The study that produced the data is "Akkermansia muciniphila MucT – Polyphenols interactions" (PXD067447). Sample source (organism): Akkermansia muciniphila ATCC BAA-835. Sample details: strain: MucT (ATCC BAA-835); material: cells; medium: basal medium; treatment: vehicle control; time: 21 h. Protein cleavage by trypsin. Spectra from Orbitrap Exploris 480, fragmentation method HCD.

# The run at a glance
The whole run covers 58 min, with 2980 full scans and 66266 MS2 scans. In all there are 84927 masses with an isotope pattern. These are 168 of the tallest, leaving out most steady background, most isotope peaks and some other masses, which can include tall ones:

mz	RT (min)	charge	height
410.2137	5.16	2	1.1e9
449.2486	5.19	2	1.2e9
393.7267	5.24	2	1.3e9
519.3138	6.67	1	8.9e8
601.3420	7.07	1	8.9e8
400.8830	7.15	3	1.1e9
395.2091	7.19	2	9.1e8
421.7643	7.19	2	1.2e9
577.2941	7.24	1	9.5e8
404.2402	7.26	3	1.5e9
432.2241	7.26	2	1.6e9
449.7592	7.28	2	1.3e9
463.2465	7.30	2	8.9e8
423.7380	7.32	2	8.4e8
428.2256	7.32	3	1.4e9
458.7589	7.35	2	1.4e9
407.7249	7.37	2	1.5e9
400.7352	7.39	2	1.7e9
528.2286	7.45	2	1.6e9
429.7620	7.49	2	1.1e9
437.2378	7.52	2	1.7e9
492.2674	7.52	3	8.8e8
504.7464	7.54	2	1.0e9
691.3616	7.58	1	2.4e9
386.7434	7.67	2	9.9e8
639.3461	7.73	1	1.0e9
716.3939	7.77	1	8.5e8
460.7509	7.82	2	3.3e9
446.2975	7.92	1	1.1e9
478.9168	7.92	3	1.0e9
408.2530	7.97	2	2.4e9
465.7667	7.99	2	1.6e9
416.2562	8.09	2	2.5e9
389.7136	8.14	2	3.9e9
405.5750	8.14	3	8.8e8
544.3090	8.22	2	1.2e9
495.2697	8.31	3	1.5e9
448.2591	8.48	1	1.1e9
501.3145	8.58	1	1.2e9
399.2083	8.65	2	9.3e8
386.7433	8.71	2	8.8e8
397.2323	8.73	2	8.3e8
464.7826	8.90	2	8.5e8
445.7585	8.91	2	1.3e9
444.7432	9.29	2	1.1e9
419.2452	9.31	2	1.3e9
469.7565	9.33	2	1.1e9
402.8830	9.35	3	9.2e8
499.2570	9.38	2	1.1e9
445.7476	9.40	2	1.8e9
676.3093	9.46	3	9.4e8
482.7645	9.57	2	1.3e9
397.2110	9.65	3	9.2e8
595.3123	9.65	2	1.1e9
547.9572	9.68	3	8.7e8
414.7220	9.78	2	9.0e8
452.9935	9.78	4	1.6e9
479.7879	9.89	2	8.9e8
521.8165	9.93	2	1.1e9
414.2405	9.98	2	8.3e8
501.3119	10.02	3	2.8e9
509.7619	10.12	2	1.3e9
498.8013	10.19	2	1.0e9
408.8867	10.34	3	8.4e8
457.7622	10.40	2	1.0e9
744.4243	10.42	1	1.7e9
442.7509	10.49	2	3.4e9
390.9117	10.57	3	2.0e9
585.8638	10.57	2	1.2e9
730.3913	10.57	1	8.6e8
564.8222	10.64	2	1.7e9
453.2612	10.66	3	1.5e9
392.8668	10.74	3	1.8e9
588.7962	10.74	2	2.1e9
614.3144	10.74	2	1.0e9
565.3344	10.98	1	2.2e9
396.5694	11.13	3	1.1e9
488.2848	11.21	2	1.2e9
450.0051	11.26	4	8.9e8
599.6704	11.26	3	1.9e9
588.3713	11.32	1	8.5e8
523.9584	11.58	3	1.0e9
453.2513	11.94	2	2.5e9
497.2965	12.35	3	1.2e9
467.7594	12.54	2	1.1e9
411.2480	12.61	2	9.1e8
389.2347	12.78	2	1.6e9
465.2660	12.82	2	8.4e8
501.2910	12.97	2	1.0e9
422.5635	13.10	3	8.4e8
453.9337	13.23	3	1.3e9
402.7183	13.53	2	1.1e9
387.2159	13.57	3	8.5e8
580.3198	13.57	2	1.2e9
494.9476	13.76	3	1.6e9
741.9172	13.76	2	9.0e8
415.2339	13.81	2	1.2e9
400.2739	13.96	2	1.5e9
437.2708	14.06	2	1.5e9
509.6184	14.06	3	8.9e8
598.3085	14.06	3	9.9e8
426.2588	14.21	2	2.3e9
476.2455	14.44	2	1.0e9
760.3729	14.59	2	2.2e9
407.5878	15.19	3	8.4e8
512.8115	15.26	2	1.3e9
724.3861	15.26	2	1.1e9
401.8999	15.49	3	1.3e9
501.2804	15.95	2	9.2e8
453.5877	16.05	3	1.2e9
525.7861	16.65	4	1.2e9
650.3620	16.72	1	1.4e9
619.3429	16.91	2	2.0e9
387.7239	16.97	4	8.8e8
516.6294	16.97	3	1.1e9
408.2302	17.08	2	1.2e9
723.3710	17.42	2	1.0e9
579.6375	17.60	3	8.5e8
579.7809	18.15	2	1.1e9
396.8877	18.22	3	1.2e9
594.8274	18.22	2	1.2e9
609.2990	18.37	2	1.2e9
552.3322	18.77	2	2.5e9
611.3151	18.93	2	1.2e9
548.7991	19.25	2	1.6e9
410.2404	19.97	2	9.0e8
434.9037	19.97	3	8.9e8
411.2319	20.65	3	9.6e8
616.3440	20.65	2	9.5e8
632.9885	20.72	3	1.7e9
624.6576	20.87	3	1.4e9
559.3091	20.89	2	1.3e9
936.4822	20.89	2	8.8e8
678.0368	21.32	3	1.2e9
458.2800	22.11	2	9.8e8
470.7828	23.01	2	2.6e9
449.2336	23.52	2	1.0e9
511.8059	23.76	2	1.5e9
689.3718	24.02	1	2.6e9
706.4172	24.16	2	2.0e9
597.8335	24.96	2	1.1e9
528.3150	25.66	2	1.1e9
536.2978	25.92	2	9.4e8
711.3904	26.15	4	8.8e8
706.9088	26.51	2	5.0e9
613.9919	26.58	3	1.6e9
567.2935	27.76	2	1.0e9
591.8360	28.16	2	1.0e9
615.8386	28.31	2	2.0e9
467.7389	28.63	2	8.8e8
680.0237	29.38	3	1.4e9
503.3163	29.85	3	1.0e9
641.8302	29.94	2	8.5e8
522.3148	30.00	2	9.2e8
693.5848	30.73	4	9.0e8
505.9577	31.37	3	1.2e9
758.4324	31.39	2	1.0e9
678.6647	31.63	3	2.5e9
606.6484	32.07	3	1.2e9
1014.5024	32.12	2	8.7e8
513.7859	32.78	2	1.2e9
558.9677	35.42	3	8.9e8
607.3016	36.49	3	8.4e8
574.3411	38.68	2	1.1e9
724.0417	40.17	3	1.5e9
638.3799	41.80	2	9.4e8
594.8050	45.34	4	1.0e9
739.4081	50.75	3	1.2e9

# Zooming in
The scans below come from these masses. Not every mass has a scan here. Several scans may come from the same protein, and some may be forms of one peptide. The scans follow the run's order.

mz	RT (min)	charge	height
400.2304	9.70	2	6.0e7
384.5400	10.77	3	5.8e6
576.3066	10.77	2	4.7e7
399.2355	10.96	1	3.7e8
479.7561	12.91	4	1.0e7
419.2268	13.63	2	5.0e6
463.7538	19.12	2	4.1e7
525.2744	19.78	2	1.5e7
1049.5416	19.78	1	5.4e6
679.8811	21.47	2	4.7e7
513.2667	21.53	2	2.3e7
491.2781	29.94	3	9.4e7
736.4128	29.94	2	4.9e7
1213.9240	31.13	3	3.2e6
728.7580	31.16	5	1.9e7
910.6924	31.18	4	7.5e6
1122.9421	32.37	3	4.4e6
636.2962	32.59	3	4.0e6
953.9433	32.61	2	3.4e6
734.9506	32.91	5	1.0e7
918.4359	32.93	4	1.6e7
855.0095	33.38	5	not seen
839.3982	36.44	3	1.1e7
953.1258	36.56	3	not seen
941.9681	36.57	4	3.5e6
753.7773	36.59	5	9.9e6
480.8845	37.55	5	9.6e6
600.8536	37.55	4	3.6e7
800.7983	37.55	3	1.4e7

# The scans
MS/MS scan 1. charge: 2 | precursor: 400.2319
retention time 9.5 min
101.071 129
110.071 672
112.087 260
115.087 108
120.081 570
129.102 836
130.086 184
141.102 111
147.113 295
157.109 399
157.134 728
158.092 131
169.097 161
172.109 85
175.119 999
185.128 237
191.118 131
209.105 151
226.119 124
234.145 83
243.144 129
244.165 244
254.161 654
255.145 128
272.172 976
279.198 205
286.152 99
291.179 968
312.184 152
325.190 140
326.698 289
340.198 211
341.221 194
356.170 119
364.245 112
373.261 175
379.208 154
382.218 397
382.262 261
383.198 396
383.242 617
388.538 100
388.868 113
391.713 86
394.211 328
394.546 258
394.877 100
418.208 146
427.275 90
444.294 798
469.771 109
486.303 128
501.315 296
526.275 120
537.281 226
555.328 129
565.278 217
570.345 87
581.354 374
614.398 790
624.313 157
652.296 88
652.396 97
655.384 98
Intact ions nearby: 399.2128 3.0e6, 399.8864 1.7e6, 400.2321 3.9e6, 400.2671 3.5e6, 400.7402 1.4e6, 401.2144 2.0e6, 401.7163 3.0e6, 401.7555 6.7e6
First choice: FAHAVVR
Assignment confidence: 99%
Close rivals: nothing close
Source protein: Putative transcriptional regulator (Amuc_0329, B2UMW3)
Fragment assignments: [(110.071, "immonium H"), (112.087, "immonium R-NH3"), (120.081, "immonium F"), (157.109, "y(1)-H2O"), (158.092, "y(1)-NH3"), (175.119, "y(1)"), (191.118, "a(2)"), (291.179, "y(5) 2+"), (326.698, "y(6) 2+"), (356.170, "b(3)"), (373.261, "y(3)"), (379.208, "internal-AHAV"), (391.713, "p-NH3 2+"), (427.275, "y(4)-NH3"), (444.294, "y(4)"), (526.275, "b(5)"), (581.354, "y(5)"), (652.396, "y(6)")]

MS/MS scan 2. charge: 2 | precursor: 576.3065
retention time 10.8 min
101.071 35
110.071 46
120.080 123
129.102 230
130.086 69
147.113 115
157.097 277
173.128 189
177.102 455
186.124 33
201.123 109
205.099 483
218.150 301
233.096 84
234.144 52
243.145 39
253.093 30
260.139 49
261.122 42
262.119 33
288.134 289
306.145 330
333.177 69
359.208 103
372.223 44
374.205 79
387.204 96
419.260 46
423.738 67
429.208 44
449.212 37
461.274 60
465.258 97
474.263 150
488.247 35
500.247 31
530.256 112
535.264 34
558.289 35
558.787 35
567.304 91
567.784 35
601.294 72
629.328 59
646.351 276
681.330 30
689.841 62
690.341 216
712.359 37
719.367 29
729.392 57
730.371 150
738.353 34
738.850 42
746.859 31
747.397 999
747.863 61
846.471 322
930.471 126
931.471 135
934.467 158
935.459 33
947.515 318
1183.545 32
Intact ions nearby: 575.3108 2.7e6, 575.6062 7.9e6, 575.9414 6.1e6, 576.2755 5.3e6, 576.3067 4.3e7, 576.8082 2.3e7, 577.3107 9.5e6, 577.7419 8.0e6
First choice: GFTVTANKDAK
Assignment confidence: 99%
Close rivals: nothing close
Source protein: Peptidase M16 domain protein (Amuc_0576, B2UPD6)
Fragment assignments: [(120.080, "immonium F"), (129.102, "y(1)-H2O"), (130.086, "y(1)-NH3"), (147.113, "y(1)"), (177.102, "a(2)"), (201.123, "y(2)-NH3"), (205.099, "b(2)"), (218.150, "y(2)"), (243.145, "internal-NK"), (288.134, "b(3)-H2O"), (306.145, "b(3)"), (333.177, "y(3)"), (374.205, "y(7) 2+"), (387.204, "b(4)-H2O"), (423.738, "y(8) 2+"), (429.208, "internal-ANKD"), (461.274, "y(4)"), (465.258, "y(9)-H2O 2+"), (474.263, "y(9) 2+"), (488.247, "b(5)-H2O"), (558.289, "y(5)-NH3"), (567.304, "p-H2O 2+"), (629.328, "y(6)-NH3"), (646.351, "y(6)"), (729.392, "y(7)-H2O"), (730.371, "y(7)-NH3"), (747.397, "y(7)"), (846.471, "y(8)"), (934.467, "b(9)"), (947.515, "y(9)")]

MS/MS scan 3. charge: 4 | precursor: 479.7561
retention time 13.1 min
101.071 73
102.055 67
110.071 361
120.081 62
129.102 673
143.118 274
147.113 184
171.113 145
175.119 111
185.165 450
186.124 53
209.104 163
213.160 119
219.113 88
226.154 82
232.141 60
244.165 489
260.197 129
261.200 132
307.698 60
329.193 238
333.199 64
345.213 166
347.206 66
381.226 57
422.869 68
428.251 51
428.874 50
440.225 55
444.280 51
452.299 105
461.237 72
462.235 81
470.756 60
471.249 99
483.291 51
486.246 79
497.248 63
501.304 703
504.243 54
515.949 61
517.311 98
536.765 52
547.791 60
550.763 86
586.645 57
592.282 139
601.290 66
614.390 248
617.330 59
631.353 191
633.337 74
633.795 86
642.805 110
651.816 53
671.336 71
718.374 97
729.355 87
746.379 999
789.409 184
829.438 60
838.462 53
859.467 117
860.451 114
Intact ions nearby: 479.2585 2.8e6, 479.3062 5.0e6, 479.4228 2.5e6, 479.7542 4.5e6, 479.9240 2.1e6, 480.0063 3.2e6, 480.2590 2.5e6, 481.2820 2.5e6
First choice: GLKEQDKGDETTLGVTPK
Assignment confidence: 99%
Close rivals: nothing close
Source protein: Peptidase M16 domain protein (Amuc_0576, B2UPD6)
Fragment assignments: [(101.071, "immonium Q"), (102.055, "immonium E"), (129.102, "y(1)-H2O"), (143.118, "a(2)"), (147.113, "y(1)"), (171.113, "b(2)"), (226.154, "y(2)-H2O"), (244.165, "y(2)"), (307.698, "y(6) 2+"), (345.213, "y(3)"), (428.251, "b(4)"), (444.280, "y(4)"), (483.291, "y(5)-H2O"), (486.246, "b(9) 2+"), (501.304, "y(5)"), (550.763, "b(10) 2+"), (592.282, "b(11)-H2O 2+"), (601.290, "b(11) 2+"), (614.390, "y(6)"), (642.805, "b(12)-H2O 2+"), (651.816, "b(12) 2+"), (671.336, "b(6)")]

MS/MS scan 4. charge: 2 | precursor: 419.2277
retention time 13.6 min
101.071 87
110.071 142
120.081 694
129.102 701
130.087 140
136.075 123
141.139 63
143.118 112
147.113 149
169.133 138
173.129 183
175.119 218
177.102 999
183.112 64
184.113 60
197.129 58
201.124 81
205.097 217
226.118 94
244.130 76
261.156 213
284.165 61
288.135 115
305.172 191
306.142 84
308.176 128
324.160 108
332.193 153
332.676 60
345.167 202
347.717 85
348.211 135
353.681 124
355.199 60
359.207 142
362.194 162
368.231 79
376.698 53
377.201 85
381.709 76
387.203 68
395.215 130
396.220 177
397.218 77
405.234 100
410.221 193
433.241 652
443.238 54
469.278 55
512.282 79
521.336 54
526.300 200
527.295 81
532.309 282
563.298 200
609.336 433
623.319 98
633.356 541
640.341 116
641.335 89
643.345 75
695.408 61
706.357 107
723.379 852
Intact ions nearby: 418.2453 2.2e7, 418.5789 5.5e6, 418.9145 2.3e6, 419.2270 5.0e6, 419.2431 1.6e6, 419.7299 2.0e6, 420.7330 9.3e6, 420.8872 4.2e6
Relative to scan 2, this peptide measures about 314.16 Da lighter. Recurring here: that scan's b(2), b(3) and y(1). Shifted by that mass: scan 2's y(6) to 332.193 (y(3) here), y(7) to 433.241 (y(4) here), y(8) to 532.309 (y(5) here), y(9) to 633.356 (y(6) here).
First choice: GFTVTANK
Assignment confidence: 99%
Close rivals: nothing close
Source protein: Peptidase M16 domain protein (Amuc_0576, B2UPD6)
Fragment assignments: [(120.081, "immonium F"), (129.102, "y(1)-H2O"), (130.087, "y(1)-NH3"), (147.113, "y(1)"), (173.129, "internal-TV-CO"), (177.102, "a(2)"), (183.112, "internal-TV-H2O"), (201.124, "internal-TV"), (205.097, "b(2)"), (244.130, "y(2)-NH3"), (261.156, "y(2)"), (288.135, "b(3)-H2O"), (306.142, "b(3)"), (308.176, "y(6)-H2O 2+"), (332.193, "y(3)"), (381.709, "y(7)-H2O 2+"), (387.203, "b(4)-H2O"), (410.221, "p-H2O 2+"), (433.241, "y(4)"), (532.309, "y(5)"), (633.356, "y(6)")]

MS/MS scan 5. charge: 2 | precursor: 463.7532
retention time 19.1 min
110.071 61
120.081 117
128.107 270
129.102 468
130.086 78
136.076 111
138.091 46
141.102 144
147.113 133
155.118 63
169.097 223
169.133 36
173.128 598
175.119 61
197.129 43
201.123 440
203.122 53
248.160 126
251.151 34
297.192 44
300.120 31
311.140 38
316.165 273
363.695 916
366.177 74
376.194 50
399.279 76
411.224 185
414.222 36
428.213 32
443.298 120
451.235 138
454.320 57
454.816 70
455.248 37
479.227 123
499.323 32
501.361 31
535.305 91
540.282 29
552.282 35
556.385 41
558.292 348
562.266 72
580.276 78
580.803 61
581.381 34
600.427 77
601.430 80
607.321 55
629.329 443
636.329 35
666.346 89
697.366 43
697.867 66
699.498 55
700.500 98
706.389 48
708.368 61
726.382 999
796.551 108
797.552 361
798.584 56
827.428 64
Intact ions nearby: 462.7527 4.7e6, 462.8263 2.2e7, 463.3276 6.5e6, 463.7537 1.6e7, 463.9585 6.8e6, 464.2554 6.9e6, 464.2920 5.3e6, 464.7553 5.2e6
First choice: VTPAFYTK
Assignment confidence: 99%
Close rivals: nothing close
Source protein: Peptidase M16 domain protein (Amuc_0576, B2UPD6)
Fragment assignments: [(120.081, "immonium F"), (129.102, "y(1)-H2O"), (130.086, "y(1)-NH3"), (136.076, "immonium Y"), (141.102, "internal-PA-CO"), (147.113, "y(1)"), (169.097, "internal-PA"), (173.128, "a(2)"), (201.123, "b(2)"), (248.160, "y(2)"), (311.140, "internal-FY"), (316.165, "internal-PAF"), (363.695, "y(6) 2+"), (411.224, "y(3)"), (414.222, "y(7) 2+"), (479.227, "internal-PAFY"), (540.282, "y(4)-H2O"), (558.292, "y(4)"), (580.276, "internal-PAFYT"), (629.329, "y(5)"), (708.368, "y(6)-H2O"), (726.382, "y(6)"), (827.428, "y(7)")]
Further peaks fit a co-eluting peptide: DIHIQVKLPAKK/3 at m/z 463.96, with b(3) 366.177, y(4) 443.298, y(5) 556.385, b(5) 607.321, b(6) 706.389

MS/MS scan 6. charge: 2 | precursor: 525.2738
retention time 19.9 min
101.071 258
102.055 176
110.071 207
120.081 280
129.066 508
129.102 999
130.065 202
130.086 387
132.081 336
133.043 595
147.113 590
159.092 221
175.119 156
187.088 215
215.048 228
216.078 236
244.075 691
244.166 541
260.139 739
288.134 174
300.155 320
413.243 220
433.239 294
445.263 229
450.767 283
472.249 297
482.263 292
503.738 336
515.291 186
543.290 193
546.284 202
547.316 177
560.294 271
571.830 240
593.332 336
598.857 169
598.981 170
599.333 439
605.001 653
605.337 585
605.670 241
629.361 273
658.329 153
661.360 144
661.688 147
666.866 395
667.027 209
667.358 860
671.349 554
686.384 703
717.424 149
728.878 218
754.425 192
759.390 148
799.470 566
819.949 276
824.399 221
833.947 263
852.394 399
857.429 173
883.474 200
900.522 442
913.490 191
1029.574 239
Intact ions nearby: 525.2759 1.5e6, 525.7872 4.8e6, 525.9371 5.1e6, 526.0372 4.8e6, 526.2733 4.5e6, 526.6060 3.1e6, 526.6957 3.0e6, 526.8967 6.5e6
First choice: NSMAVTALSR
Assignment confidence: 90%
Close rivals: nothing close
Source protein: Peptidase M16 domain protein (Amuc_0576, B2UPD6)
Fragment assignments: [(175.119, "y(1)"), (547.316, "y(5)"), (629.361, "y(6)-NH3"), (717.424, "y(7)"), (857.429, "b(9)-H2O")]

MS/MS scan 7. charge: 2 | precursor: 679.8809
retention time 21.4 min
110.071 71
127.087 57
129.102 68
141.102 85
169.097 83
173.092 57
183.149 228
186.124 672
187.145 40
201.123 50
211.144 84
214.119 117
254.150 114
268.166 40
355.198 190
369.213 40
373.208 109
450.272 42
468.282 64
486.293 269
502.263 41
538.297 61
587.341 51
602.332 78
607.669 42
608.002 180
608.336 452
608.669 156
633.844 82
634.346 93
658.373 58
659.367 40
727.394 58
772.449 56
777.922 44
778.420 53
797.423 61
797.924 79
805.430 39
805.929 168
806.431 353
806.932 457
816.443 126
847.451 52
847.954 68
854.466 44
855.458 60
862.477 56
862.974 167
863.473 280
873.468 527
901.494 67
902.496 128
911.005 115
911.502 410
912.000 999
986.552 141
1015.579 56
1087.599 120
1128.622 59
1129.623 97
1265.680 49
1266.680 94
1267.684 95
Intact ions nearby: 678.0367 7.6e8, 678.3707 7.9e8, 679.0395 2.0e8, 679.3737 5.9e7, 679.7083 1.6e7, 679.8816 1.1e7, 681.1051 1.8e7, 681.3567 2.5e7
First choice: ATVTIGGTATPIEK
Assignment confidence: 99%
Close rivals: nothing close
Source protein: Peptidase M16 domain protein (Amuc_0576, B2UPD6)
Fragment assignments: [(129.102, "y(1)-H2O"), (173.092, "b(2)"), (254.150, "b(3)-H2O"), (355.198, "b(4)-H2O"), (373.208, "b(4)"), (468.282, "b(5)-H2O"), (486.293, "b(5)"), (587.341, "y(5)"), (658.373, "y(6)"), (816.443, "y(8)"), (855.458, "b(10)-H2O"), (873.468, "b(10)"), (986.552, "y(10)"), (1087.599, "y(11)")]

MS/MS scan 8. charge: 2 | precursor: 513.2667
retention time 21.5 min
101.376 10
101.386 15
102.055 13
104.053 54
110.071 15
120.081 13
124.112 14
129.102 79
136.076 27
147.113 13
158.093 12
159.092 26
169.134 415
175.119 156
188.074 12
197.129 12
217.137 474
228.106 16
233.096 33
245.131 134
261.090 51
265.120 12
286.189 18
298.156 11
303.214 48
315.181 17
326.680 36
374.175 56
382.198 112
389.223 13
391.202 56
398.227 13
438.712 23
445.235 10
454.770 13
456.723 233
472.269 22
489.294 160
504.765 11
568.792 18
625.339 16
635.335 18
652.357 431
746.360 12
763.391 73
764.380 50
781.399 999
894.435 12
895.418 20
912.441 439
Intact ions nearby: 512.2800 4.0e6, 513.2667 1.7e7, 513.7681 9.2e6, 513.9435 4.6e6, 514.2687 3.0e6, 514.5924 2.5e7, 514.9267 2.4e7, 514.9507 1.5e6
First choice: LMEYWKR
Assignment confidence: 99%
Close rivals: nothing close
Source protein: Peptidase M16 domain protein (Amuc_0576, B2UPD6)
Fragment assignments: [(102.055, "immonium E"), (104.053, "immonium M"), (136.076, "immonium Y"), (158.093, "y(1)-NH3"), (159.092, "immonium W"), (175.119, "y(1)"), (217.137, "a(2)"), (233.096, "internal-ME-CO"), (245.131, "b(2)"), (261.090, "internal-ME"), (286.189, "y(2)-NH3"), (303.214, "y(2)"), (315.181, "internal-WK"), (326.680, "y(4) 2+"), (374.175, "b(3)"), (382.198, "y(5)-H2O 2+"), (391.202, "y(5) 2+"), (456.723, "y(6) 2+"), (472.269, "y(3)-NH3"), (489.294, "y(3)"), (635.335, "y(4)-NH3"), (652.357, "y(4)"), (763.391, "y(5)-H2O"), (764.380, "y(5)-NH3"), (781.399, "y(5)"), (894.435, "y(6)-H2O"), (895.418, "y(6)-NH3"), (912.441, "y(6)")]

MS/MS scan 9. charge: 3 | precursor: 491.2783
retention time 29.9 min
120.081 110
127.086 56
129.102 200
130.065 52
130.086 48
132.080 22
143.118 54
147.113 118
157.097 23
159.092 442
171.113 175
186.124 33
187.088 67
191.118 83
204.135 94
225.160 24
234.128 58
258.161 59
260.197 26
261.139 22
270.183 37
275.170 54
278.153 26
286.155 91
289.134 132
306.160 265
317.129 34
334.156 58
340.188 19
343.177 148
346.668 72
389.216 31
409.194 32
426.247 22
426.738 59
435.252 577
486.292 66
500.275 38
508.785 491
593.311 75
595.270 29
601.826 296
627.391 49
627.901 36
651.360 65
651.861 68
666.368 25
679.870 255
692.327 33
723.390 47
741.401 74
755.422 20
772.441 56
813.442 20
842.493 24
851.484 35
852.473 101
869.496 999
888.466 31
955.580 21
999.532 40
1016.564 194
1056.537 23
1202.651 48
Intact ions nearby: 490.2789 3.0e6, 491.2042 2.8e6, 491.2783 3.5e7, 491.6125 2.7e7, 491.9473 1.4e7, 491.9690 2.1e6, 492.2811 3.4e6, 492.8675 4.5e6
First choice: LGVWFPNRINAGK
Assignment confidence: 99%
Close rivals: nothing close
Source protein: Peptidase M16 domain protein (Amuc_0576, B2UPD6)
Fragment assignments: [(120.081, "immonium F"), (129.102, "y(1)-H2O"), (130.086, "y(1)-NH3"), (143.118, "a(2)"), (147.113, "y(1)"), (157.097, "internal-GV"), (159.092, "immonium W"), (171.113, "b(2)"), (186.124, "y(2)-H2O"), (204.135, "y(2)"), (258.161, "internal-VW-CO"), (270.183, "b(3)"), (275.170, "y(3)"), (286.155, "internal-VW"), (306.160, "internal-WF-CO"), (334.156, "internal-WF"), (343.177, "internal-GVW"), (389.216, "y(4)"), (426.738, "y(8)-NH3 2+"), (435.252, "y(8) 2+"), (500.275, "y(9)-NH3 2+"), (508.785, "y(9) 2+"), (593.311, "y(10)-NH3 2+"), (601.826, "y(10) 2+"), (651.360, "y(11) 2+"), (651.861, "y(11) 2+ M+1"), (666.368, "internal-PNRINA"), (679.870, "y(12) 2+"), (755.422, "y(7)-NH3"), (772.441, "y(7)"), (852.473, "y(8)-NH3"), (869.496, "y(8)"), (999.532, "y(9)-NH3"), (1016.564, "y(9)"), (1202.651, "y(10)")]

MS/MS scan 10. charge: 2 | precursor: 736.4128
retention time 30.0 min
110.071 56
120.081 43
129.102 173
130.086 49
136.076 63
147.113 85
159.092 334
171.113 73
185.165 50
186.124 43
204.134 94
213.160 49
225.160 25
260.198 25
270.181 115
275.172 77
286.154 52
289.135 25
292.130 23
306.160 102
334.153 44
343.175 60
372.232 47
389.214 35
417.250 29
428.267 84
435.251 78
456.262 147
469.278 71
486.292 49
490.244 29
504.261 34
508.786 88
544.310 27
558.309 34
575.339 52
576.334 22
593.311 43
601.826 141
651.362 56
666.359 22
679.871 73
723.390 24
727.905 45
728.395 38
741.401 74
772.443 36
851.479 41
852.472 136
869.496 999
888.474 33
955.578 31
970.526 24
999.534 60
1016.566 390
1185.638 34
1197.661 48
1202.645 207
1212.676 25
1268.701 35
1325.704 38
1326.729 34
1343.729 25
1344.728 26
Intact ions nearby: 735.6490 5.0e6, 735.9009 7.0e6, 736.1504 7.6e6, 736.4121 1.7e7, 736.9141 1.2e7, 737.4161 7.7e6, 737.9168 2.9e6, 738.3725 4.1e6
Same neutral mass as scan 9, in a different charge state and at about the same time. Recurring here: scan 9's y(8), y(8) 2+, y(9), y(9) 2+, y(10), y(10) 2+, y(11) 2+ and y(12) 2+.
First choice: LGVWFPNRINAGK
Assignment confidence: 99%
Close rivals: nothing close
Source protein: Peptidase M16 domain protein (Amuc_0576, B2UPD6)
Fragment assignments: [(120.081, "immonium F"), (129.102, "y(1)-H2O"), (130.086, "y(1)-NH3"), (147.113, "y(1)"), (159.092, "immonium W"), (171.113, "b(2)"), (186.124, "y(2)-H2O"), (204.134, "y(2)"), (270.181, "b(3)"), (275.172, "y(3)"), (286.154, "internal-VW"), (306.160, "internal-WF-CO"), (334.153, "internal-WF"), (343.175, "internal-GVW"), (389.214, "y(4)"), (428.267, "a(4)"), (435.251, "y(8) 2+"), (456.262, "b(4)"), (490.244, "internal-GVWF"), (508.786, "y(9) 2+"), (593.311, "y(10)-NH3 2+"), (601.826, "y(10) 2+"), (651.362, "y(11) 2+"), (679.871, "y(12) 2+"), (727.905, "p-NH3 2+"), (772.443, "y(7)"), (852.472, "y(8)-NH3"), (869.496, "y(8)"), (970.526, "b(8)"), (999.534, "y(9)-NH3"), (1016.566, "y(9)"), (1197.661, "b(10)"), (1202.645, "y(10)"), (1268.701, "b(11)"), (1325.704, "b(12)")]

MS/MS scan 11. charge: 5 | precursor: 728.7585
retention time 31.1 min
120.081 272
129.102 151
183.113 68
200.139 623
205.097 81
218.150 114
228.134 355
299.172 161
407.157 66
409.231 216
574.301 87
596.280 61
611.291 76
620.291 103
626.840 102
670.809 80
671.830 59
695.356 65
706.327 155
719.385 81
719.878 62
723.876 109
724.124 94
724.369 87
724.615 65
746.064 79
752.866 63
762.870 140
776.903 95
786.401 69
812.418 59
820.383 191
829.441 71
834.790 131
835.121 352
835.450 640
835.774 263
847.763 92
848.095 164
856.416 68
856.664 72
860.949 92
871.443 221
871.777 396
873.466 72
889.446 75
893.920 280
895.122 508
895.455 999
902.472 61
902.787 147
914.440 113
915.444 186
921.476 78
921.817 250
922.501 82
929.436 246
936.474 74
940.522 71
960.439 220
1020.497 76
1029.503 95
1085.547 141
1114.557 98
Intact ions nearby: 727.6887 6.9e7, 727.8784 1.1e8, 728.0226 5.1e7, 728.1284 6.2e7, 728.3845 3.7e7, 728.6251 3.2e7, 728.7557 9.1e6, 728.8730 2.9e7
First choice: LDESRAPSPWHIDWNDPADASKGFTVTANKDAK
Assignment confidence: 90%
Close rivals: nothing close
Source protein: Peptidase M16 domain protein (Amuc_0576, B2UPD6)
Fragment assignments: [(120.081, "immonium F"), (129.102, "y(1)-H2O"), (200.139, "y(2)-H2O"), (218.150, "y(2)"), (574.301, "y(17) 3+"), (695.356, "b(12) 2+"), (719.385, "y(14) 2+"), (752.866, "b(13) 2+"), (776.903, "y(15) 2+"), (812.418, "y(16) 2+"), (829.441, "y(8)-NH3"), (856.416, "b(8)"), (860.949, "y(17) 2+"), (893.920, "b(15)-H2O 2+"), (960.439, "b(16) 2+")]

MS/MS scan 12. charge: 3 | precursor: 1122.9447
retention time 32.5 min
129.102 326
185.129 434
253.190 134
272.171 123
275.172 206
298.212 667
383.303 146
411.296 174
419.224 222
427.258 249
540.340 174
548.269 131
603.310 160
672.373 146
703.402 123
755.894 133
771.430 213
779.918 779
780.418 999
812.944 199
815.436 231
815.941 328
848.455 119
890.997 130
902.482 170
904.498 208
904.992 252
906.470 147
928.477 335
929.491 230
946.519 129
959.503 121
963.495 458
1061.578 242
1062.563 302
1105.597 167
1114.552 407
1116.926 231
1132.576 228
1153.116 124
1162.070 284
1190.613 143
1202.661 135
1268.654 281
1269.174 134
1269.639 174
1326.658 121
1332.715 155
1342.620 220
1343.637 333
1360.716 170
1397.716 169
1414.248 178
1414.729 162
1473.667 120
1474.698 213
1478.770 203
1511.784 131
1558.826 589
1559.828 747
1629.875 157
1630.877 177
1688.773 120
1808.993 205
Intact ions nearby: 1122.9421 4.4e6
First choice: ALSVLM(+15.99)VDYSCAIKLATPISVISAMKEAAARK
Assignment confidence: 60%
Close rivals: nothing close
Source protein: P-type Zn(2+) transporter (Amuc_1083, B2UR24), if the peptide is right
Fragment assignments: [(129.102, "y(1)-H2O"), (185.129, "b(2)"), (672.373, "y(13)-H2O 2+"), (755.894, "b(14) 2+"), (904.498, "y(8)"), (1062.563, "y(10)"), (1116.926, "p-H2O 3+"), (1153.116, "b(22) 2+"), (1630.877, "b(16)-CH4SO")]
Further peaks fit a co-eluting peptide: IALIEYKDGEKSYILAPTGLQVGMKVESGQK/3 at m/z 1122.61, with y(2) 275.172, b(3) 298.212, b(4) 411.296, y(4) 419.224, b(5) 540.340, b(6) 703.402, y(8) 906.470, b(8) 946.519, b(10) 1132.576, y(11) 1190.613, y(13) 1360.716, y(15) 1558.826

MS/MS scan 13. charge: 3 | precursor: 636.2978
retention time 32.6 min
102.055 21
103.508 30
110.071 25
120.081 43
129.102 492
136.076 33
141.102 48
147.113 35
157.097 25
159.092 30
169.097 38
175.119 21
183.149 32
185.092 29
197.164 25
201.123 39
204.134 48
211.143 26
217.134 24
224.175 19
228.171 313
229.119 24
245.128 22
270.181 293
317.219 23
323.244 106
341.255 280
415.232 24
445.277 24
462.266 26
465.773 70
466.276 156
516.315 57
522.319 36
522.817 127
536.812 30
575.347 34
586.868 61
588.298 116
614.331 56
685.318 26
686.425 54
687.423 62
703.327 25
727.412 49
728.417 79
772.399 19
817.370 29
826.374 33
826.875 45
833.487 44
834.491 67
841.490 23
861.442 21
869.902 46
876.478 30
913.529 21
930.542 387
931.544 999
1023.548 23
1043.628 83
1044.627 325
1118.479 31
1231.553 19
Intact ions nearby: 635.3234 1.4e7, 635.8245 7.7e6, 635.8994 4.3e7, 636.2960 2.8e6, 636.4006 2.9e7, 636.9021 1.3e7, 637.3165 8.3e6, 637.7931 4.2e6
First choice: APSPWHIDWNDPADASK
Assignment confidence: 90%
Close rivals: nothing close
Source protein: Peptidase M16 domain protein (Amuc_0576, B2UPD6)
Fragment assignments: [(110.071, "immonium H"), (129.102, "y(1)-H2O"), (141.102, "a(2)"), (147.113, "y(1)"), (159.092, "immonium W"), (169.097, "b(2)"), (588.298, "y(6)"), (685.318, "y(7)-H2O"), (703.327, "y(7)"), (817.370, "y(8)"), (826.374, "y(14) 2+"), (826.875, "y(14) 2+ M+1"), (869.902, "y(15) 2+"), (1118.479, "y(10)"), (1231.553, "y(11)")]
Further peaks fit a co-eluting peptide: VKLPFGIAQIGK/2 at m/z 635.90, with y(2) 204.134, b(2) 228.171, y(3) 317.219, b(3) 341.255, y(4) 445.277, y(5) 516.315, y(7) 686.425, y(8) 833.487, y(9) 930.542, y(10) 1043.628

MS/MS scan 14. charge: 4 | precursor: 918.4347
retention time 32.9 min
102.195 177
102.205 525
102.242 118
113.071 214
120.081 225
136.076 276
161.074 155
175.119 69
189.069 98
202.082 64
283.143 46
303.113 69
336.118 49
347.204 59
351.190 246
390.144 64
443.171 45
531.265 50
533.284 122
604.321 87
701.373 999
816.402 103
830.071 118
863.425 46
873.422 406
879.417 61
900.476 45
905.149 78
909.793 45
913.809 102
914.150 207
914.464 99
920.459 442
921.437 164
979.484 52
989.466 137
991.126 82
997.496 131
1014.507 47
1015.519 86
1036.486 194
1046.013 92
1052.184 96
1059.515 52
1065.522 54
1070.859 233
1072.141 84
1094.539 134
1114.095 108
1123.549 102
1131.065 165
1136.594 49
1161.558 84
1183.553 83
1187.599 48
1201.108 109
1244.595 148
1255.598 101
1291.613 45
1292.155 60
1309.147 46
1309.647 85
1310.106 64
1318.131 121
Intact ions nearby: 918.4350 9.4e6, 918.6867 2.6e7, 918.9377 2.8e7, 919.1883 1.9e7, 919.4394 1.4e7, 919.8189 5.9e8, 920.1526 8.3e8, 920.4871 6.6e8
First choice: GMNSAGYGMGKDQLGLIHDRDTVAFYGDPAWTAR
Assignment confidence: 99%
Close rivals: nothing close
Source protein: Peptidase M16 domain protein (Amuc_0576, B2UPD6)
Fragment assignments: [(120.081, "immonium F"), (136.076, "immonium Y"), (161.074, "a(2)"), (175.119, "y(1)"), (189.069, "b(2)"), (202.082, "internal-NS"), (303.113, "b(3)"), (336.118, "internal-YGD"), (347.204, "y(3)"), (351.190, "y(6) 2+"), (390.144, "b(4)"), (443.171, "b(5)-H2O"), (533.284, "y(4)"), (604.321, "y(5)"), (701.373, "y(6)"), (816.402, "y(7)"), (830.071, "b(24) 3+"), (863.425, "y(15) 2+"), (873.422, "y(8)"), (989.466, "y(17) 2+"), (997.496, "y(27) 3+"), (1036.486, "y(9)"), (1046.013, "y(18) 2+"), (1070.859, "y(29) 3+"), (1094.539, "y(30) 3+"), (1123.549, "y(31) 3+"), (1131.065, "y(20) 2+"), (1161.558, "y(32) 3+"), (1183.553, "y(10)"), (1187.599, "y(21) 2+"), (1244.595, "b(24) 2+"), (1309.147, "y(23) 2+"), (1309.647, "y(23) 2+ M+1"), (1318.131, "b(25) 2+")]

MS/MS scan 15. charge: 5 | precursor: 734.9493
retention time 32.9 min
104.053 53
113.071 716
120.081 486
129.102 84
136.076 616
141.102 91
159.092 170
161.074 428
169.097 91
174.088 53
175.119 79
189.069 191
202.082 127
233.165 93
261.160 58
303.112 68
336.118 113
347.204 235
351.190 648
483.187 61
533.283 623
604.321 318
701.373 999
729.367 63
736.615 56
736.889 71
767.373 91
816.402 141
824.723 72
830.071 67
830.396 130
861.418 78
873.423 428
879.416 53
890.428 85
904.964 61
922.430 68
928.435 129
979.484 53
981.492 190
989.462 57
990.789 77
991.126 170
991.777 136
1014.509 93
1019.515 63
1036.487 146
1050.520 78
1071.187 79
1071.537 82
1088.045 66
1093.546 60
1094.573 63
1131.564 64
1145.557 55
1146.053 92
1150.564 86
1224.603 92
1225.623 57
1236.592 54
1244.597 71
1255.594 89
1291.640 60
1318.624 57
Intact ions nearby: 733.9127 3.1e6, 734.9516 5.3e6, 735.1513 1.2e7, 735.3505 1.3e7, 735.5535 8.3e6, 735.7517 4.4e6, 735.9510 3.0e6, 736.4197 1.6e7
The same neutral mass as scan 14, at another charge and at about the same time. Shared peaks include that scan's y(4), y(5), y(6), y(6) 2+, y(7), y(8), y(9) and y(17) 2+.
First choice: GMNSAGYGMGKDQLGLIHDRDTVAFYGDPAWTAR
Assignment confidence: 90%
Close rivals: nothing close
Source protein: Peptidase M16 domain protein (Amuc_0576, B2UPD6)
Fragment assignments: [(104.053, "immonium M"), (120.081, "immonium F"), (136.076, "immonium Y"), (141.102, "internal-PA-CO"), (159.092, "immonium W"), (161.074, "a(2)"), (169.097, "internal-PA"), (174.088, "internal-NS-CO"), (175.119, "y(1)"), (189.069, "b(2)"), (202.082, "internal-NS"), (303.112, "b(3)"), (336.118, "internal-YGD"), (347.204, "y(3)"), (351.190, "y(6) 2+"), (483.187, "internal-FYGD"), (533.283, "y(4)"), (604.321, "y(5)"), (701.373, "y(6)"), (816.402, "y(7)"), (873.423, "y(8)"), (989.462, "y(17) 2+"), (990.789, "b(28) 3+"), (991.126, "b(28) 3+ M+1"), (1036.487, "y(9)"), (1093.546, "y(19)-H2O 2+"), (1244.597, "b(24) 2+")]

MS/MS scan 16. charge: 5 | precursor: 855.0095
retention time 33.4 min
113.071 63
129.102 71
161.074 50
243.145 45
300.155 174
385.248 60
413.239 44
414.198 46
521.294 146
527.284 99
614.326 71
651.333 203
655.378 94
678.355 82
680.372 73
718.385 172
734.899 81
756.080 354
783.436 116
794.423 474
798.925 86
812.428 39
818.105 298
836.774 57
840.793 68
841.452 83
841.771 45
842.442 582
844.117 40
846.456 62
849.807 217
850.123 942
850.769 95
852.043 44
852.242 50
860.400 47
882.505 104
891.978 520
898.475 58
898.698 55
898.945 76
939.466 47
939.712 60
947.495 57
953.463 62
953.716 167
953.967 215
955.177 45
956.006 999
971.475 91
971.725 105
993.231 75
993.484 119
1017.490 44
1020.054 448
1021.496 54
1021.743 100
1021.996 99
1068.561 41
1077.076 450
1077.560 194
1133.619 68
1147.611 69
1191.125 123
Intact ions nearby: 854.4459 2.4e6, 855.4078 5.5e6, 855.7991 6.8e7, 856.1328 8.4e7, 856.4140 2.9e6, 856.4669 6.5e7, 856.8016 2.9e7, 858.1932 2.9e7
First choice: GMNSAGYGMGKDQLGLIHDRDTVAFYGDPAWTARLDESR
Assignment confidence: 60%
Close rivals: nothing close
Source protein: Peptidase M16 domain protein (Amuc_0576, B2UPD6), if the peptide is right
Fragment assignments: [(161.074, "a(2)"), (651.333, "y(11) 2+"), (846.456, "y(7)"), (947.495, "y(8)")]
Further peaks fit a co-eluting peptide: IADLNKQVSQLQGEVREVASQPR/3 at m/z 855.80, with b(3) 300.155, b(4) 413.239, b(5) 527.284, b(6) 655.378, b(7) 783.436, b(8) 882.505

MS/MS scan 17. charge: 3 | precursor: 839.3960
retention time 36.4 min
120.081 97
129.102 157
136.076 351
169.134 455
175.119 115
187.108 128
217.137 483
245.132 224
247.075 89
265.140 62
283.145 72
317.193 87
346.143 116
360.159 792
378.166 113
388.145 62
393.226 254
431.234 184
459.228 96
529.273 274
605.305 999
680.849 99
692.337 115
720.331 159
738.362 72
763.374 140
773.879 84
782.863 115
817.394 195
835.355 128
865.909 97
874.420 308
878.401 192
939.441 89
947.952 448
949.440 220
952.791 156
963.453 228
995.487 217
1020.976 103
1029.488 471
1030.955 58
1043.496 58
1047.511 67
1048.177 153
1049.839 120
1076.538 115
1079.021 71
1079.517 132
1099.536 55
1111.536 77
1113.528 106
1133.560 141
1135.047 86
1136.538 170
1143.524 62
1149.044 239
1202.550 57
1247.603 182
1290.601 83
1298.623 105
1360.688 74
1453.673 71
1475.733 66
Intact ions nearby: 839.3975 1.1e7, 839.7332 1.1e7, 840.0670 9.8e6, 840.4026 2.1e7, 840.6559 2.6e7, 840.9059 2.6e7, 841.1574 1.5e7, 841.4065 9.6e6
First choice: LMDVYFNSADINGIKDDPDFAR
Assignment confidence: 99%
Close rivals: nothing close
Source protein: Peptidase M16 domain protein (Amuc_0576, B2UPD6)
Fragment assignments: [(120.081, "immonium F"), (136.076, "immonium Y"), (175.119, "y(1)"), (217.137, "a(2)"), (245.132, "b(2)"), (247.075, "internal-MD"), (346.143, "internal-MDV"), (360.159, "b(3)"), (378.166, "internal-DVY"), (388.145, "internal-NSAD"), (393.226, "y(3)"), (431.234, "a(4)"), (459.228, "b(4)"), (605.305, "y(5)"), (680.849, "y(12) 2+"), (720.331, "y(6)"), (738.362, "y(13) 2+"), (773.879, "y(14) 2+"), (817.394, "y(15) 2+"), (835.355, "y(7)"), (865.909, "y(16)-NH3 2+"), (874.420, "y(16) 2+"), (939.441, "y(17)-NH3 2+"), (947.952, "y(17) 2+"), (963.453, "y(8)"), (1020.976, "y(18)-NH3 2+"), (1029.488, "y(18) 2+"), (1076.538, "y(9)"), (1079.021, "y(19) 2+"), (1079.517, "y(19) 2+ M+1"), (1133.560, "y(10)"), (1136.538, "y(20) 2+"), (1247.603, "y(11)"), (1360.688, "y(12)")]

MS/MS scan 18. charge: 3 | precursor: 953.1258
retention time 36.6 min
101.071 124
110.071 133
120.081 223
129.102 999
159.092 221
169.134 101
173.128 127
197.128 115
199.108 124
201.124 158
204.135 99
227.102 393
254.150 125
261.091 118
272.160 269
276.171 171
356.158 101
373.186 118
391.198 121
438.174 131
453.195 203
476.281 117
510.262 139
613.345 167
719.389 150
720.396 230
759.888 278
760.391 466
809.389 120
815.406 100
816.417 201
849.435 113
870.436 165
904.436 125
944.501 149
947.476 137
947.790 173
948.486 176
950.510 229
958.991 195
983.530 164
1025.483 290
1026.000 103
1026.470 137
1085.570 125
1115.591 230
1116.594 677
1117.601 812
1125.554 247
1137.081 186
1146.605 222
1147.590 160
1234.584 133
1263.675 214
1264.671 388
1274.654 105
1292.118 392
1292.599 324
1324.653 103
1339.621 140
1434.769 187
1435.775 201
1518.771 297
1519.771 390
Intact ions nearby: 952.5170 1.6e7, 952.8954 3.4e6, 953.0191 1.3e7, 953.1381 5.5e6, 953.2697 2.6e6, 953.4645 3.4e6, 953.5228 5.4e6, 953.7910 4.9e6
First choice: FKDSMSITDWQPFQYLEQHGSKGK
Assignment confidence: 90%
Close rivals: nothing close
Source protein: Peptidase M16 domain protein (Amuc_0576, B2UPD6)
Fragment assignments: [(101.071, "immonium Q"), (110.071, "immonium H"), (120.081, "immonium F"), (129.102, "y(1)-H2O"), (159.092, "immonium W"), (204.135, "y(2)"), (276.171, "b(2)"), (373.186, "b(3)-H2O"), (391.198, "b(3)"), (476.281, "y(5)"), (613.345, "y(6)"), (759.888, "y(13) 2+"), (760.391, "y(13) 2+ M+1"), (809.389, "b(7)"), (815.406, "y(14)-NH3 2+"), (870.436, "y(8)"), (983.530, "y(9)"), (1146.605, "y(10)"), (1274.654, "y(11)"), (1518.771, "y(13)"), (1519.771, "y(13) M+1")]

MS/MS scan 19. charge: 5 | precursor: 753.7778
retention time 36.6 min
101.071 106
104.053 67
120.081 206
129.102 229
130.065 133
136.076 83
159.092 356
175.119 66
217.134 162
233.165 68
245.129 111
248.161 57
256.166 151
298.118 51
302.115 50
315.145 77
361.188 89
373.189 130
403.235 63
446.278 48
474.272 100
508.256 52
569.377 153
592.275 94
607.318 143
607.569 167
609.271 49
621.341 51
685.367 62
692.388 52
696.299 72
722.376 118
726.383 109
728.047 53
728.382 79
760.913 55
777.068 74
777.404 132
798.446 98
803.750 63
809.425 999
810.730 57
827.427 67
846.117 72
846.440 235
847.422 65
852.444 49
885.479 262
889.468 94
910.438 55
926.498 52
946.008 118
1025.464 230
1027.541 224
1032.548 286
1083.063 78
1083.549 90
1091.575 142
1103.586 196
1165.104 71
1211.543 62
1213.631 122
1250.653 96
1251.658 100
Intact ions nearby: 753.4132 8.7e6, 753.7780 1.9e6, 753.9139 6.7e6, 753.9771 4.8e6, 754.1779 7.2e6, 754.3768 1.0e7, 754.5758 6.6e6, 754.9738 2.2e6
Compared with scan 5, this peptide measures about 2838.36 Da heavier. The peaks in common include scan 5's y(2), y(6) and y(7).
First choice: FKDSMSITDWQPFQYLEQHGSKGKVTPAFYTK
Assignment confidence: 99%
Close rivals: nothing close
Source protein: Peptidase M16 domain protein (Amuc_0576, B2UPD6)
Fragment assignments: [(101.071, "immonium Q"), (104.053, "immonium M"), (120.081, "immonium F"), (129.102, "y(1)-H2O"), (136.076, "immonium Y"), (159.092, "immonium W"), (217.134, "internal-PF-CO"), (245.129, "internal-PF"), (248.161, "y(2)"), (302.115, "internal-DW"), (315.145, "internal-WQ"), (373.189, "b(3)-H2O"), (508.256, "internal-LEQH"), (609.271, "b(5)"), (685.367, "y(18) 3+"), (692.388, "y(13) 2+"), (696.299, "b(6)"), (726.383, "y(6)"), (728.047, "y(19) 3+"), (728.382, "y(19) 3+ M+1"), (760.913, "y(14) 2+"), (777.068, "y(20) 3+"), (777.404, "y(20) 3+ M+1"), (809.425, "y(21) 3+"), (827.427, "y(7)"), (889.468, "y(16) 2+"), (910.438, "b(8)"), (926.498, "y(8)"), (946.008, "y(17) 2+"), (1025.464, "b(9)"), (1027.541, "y(18) 2+"), (1083.063, "y(19)-NH3 2+"), (1091.575, "y(19) 2+"), (1165.104, "y(20) 2+"), (1211.543, "b(10)"), (1213.631, "y(21) 2+")]
Further peaks fit a co-eluting peptide: AAIFAFSNDPVVVR/2 at m/z 753.41, with y(1) 175.119, b(3) 256.166, b(4) 403.235, b(5) 474.272, y(5) 569.377, b(6) 621.341, y(7) 798.446, y(8) 885.479, y(9) 1032.548, y(10) 1103.586, y(11) 1250.653

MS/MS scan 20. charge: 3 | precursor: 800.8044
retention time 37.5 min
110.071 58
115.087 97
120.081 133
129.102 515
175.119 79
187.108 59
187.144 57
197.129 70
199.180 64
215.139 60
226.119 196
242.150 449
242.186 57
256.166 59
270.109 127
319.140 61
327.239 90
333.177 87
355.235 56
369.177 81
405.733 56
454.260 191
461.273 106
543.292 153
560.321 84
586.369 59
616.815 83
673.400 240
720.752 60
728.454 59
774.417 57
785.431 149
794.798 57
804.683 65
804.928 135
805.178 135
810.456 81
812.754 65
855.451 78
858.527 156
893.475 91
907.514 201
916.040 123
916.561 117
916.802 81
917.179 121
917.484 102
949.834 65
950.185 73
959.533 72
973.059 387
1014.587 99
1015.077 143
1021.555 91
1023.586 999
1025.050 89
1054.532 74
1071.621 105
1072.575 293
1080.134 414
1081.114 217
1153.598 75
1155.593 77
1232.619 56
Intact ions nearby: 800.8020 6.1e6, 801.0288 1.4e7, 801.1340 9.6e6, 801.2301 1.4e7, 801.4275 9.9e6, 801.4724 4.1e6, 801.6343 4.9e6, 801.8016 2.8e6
First choice: AGLLTNDFLLLRELELKKGEK
Assignment confidence: 90%
Close rivals: nothing close
Source protein: Peptidase M16 domain protein (Amuc_0576, B2UPD6)
Fragment assignments: [(120.081, "immonium F"), (129.102, "y(1)-H2O"), (187.144, "internal-LT-CO"), (197.129, "internal-LT-H2O"), (215.139, "internal-LT"), (242.150, "b(3)"), (242.186, "internal-LK"), (327.239, "a(4)"), (333.177, "y(3)"), (355.235, "b(4)"), (461.273, "y(4)"), (728.454, "y(12) 2+"), (794.798, "p-H2O 3+"), (858.527, "y(14) 2+"), (916.040, "y(15) 2+"), (973.059, "y(16) 2+"), (1014.587, "y(17)-H2O 2+"), (1015.077, "y(17)-NH3 2+"), (1023.586, "y(17) 2+"), (1071.621, "y(18)-NH3 2+"), (1080.134, "y(18) 2+")]

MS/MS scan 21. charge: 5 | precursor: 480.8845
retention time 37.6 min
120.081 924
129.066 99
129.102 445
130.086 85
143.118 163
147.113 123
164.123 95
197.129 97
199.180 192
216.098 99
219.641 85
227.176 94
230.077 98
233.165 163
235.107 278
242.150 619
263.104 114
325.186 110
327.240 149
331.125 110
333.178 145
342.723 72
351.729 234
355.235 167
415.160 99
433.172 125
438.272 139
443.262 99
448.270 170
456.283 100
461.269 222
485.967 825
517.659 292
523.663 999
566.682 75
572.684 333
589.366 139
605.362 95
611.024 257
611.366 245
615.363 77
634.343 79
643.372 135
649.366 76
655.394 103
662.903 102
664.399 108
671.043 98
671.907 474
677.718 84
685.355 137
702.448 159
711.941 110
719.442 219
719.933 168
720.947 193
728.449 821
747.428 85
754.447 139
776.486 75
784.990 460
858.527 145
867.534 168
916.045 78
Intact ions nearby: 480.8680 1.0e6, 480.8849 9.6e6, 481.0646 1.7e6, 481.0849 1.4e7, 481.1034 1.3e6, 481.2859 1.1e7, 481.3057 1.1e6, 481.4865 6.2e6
The same neutral mass as scan 20, in a different charge state and at about the same time. The peaks in common include that scan's b(3), b(4), y(3), y(4), y(12) 2+, y(14) 2+ and y(15) 2+.
First choice: AGLLTNDFLLLRELELKKGEK
Assignment confidence: 99%
Close rivals: nothing close
Source protein: Peptidase M16 domain protein (Amuc_0576, B2UPD6)
Fragment assignments: [(120.081, "immonium F"), (129.066, "b(2)"), (129.102, "y(1)-H2O"), (130.086, "y(1)-NH3"), (147.113, "y(1)"), (197.129, "y(5) 3+"), (199.180, "internal-LL-CO"), (216.098, "internal-TN"), (227.176, "internal-LL"), (230.077, "internal-ND"), (235.107, "internal-DF-CO"), (242.150, "b(3)"), (263.104, "internal-DF"), (327.240, "a(4)"), (331.125, "internal-TND"), (333.178, "y(3)"), (342.723, "y(6)-H2O 2+"), (351.729, "y(6) 2+"), (355.235, "b(4)"), (438.272, "b(5)-H2O"), (443.262, "y(4)-H2O"), (448.270, "y(11) 3+"), (456.283, "b(5)"), (461.269, "y(4)"), (485.967, "y(12) 3+"), (523.663, "y(13) 3+"), (572.684, "y(14) 3+"), (589.366, "y(5)"), (611.024, "y(15) 3+"), (615.363, "y(10) 2+"), (655.394, "b(12)-H2O 2+"), (662.903, "y(11)-H2O 2+"), (664.399, "b(12) 2+"), (671.907, "y(11) 2+"), (685.355, "b(7)"), (702.448, "y(6)"), (719.442, "y(12)-H2O 2+"), (719.933, "y(12)-NH3 2+"), (728.449, "y(12) 2+"), (776.486, "y(13)-NH3 2+"), (784.990, "y(13) 2+"), (858.527, "y(14) 2+"), (916.045, "y(15) 2+")]

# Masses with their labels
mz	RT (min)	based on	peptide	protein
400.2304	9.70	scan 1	FAHAVVR	Putative transcriptional regulator (B2UMW3)
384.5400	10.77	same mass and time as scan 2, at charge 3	GFTVTANKDAK	Peptidase M16 domain protein (B2UPD6)
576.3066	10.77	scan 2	GFTVTANKDAK	Peptidase M16 domain protein (B2UPD6)
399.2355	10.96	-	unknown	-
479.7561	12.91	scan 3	GLKEQDKGDETTLGVTPK	Peptidase M16 domain protein (B2UPD6)
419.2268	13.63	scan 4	GFTVTANK	Peptidase M16 domain protein (B2UPD6)
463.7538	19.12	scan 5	VTPAFYTK	Peptidase M16 domain protein (B2UPD6)
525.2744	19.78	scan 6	NSMAVTALSR	Peptidase M16 domain protein (B2UPD6)
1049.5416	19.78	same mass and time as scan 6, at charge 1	NSMAVTALSR	Peptidase M16 domain protein (B2UPD6)
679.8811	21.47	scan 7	ATVTIGGTATPIEK	Peptidase M16 domain protein (B2UPD6)
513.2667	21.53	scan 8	LMEYWKR	Peptidase M16 domain protein (B2UPD6)
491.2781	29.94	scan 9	LGVWFPNRINAGK	Peptidase M16 domain protein (B2UPD6)
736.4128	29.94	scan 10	LGVWFPNRINAGK	Peptidase M16 domain protein (B2UPD6)
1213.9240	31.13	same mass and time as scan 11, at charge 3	LDESRAPSPWHIDWNDPADASKGFTVTANKDAK	Peptidase M16 domain protein (B2UPD6)
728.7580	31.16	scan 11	LDESRAPSPWHIDWNDPADASKGFTVTANKDAK	Peptidase M16 domain protein (B2UPD6)
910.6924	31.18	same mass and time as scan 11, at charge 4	LDESRAPSPWHIDWNDPADASKGFTVTANKDAK	Peptidase M16 domain protein (B2UPD6)
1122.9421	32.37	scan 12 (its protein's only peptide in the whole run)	ALSVLM(+15.99)VDYSCAIKLATPISVISAMKEAAARK (uncertain)	P-type Zn(2+) transporter (B2UR24), if the peptide is right (rests on one peptide)
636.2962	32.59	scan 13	APSPWHIDWNDPADASK	Peptidase M16 domain protein (B2UPD6)
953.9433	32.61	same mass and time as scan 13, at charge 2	APSPWHIDWNDPADASK	Peptidase M16 domain protein (B2UPD6)
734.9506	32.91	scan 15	GMNSAGYGMGKDQLGLIHDRDTVAFYGDPAWTAR	Peptidase M16 domain protein (B2UPD6)
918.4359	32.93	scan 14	GMNSAGYGMGKDQLGLIHDRDTVAFYGDPAWTAR	Peptidase M16 domain protein (B2UPD6)
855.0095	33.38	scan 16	GMNSAGYGMGKDQLGLIHDRDTVAFYGDPAWTARLDESR (uncertain)	Peptidase M16 domain protein (B2UPD6), if the peptide is right
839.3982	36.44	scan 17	LMDVYFNSADINGIKDDPDFAR	Peptidase M16 domain protein (B2UPD6)
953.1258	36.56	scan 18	FKDSMSITDWQPFQYLEQHGSKGK	Peptidase M16 domain protein (B2UPD6)
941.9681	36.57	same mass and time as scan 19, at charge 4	FKDSMSITDWQPFQYLEQHGSKGKVTPAFYTK	Peptidase M16 domain protein (B2UPD6)
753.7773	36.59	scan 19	FKDSMSITDWQPFQYLEQHGSKGKVTPAFYTK	Peptidase M16 domain protein (B2UPD6)
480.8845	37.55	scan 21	AGLLTNDFLLLRELELKKGEK	Peptidase M16 domain protein (B2UPD6)
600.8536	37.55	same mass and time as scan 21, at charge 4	AGLLTNDFLLLRELELKKGEK	Peptidase M16 domain protein (B2UPD6)
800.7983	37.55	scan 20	AGLLTNDFLLLRELELKKGEK	Peptidase M16 domain protein (B2UPD6)

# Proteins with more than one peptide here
- Scans 2, 3, 4, 5, 6, 7, 8, 9, 10, 11, 13, 14, 15, 17, 18, 19, 20 and 21: 15 peptides of Peptidase M16 domain protein (Amuc_0576, B2UPD6). These scans cover residues 1079-1135, 1232-1241, 1298-1386 and 1389-1436 of its 1442 residues. Scan 16 may belong here too.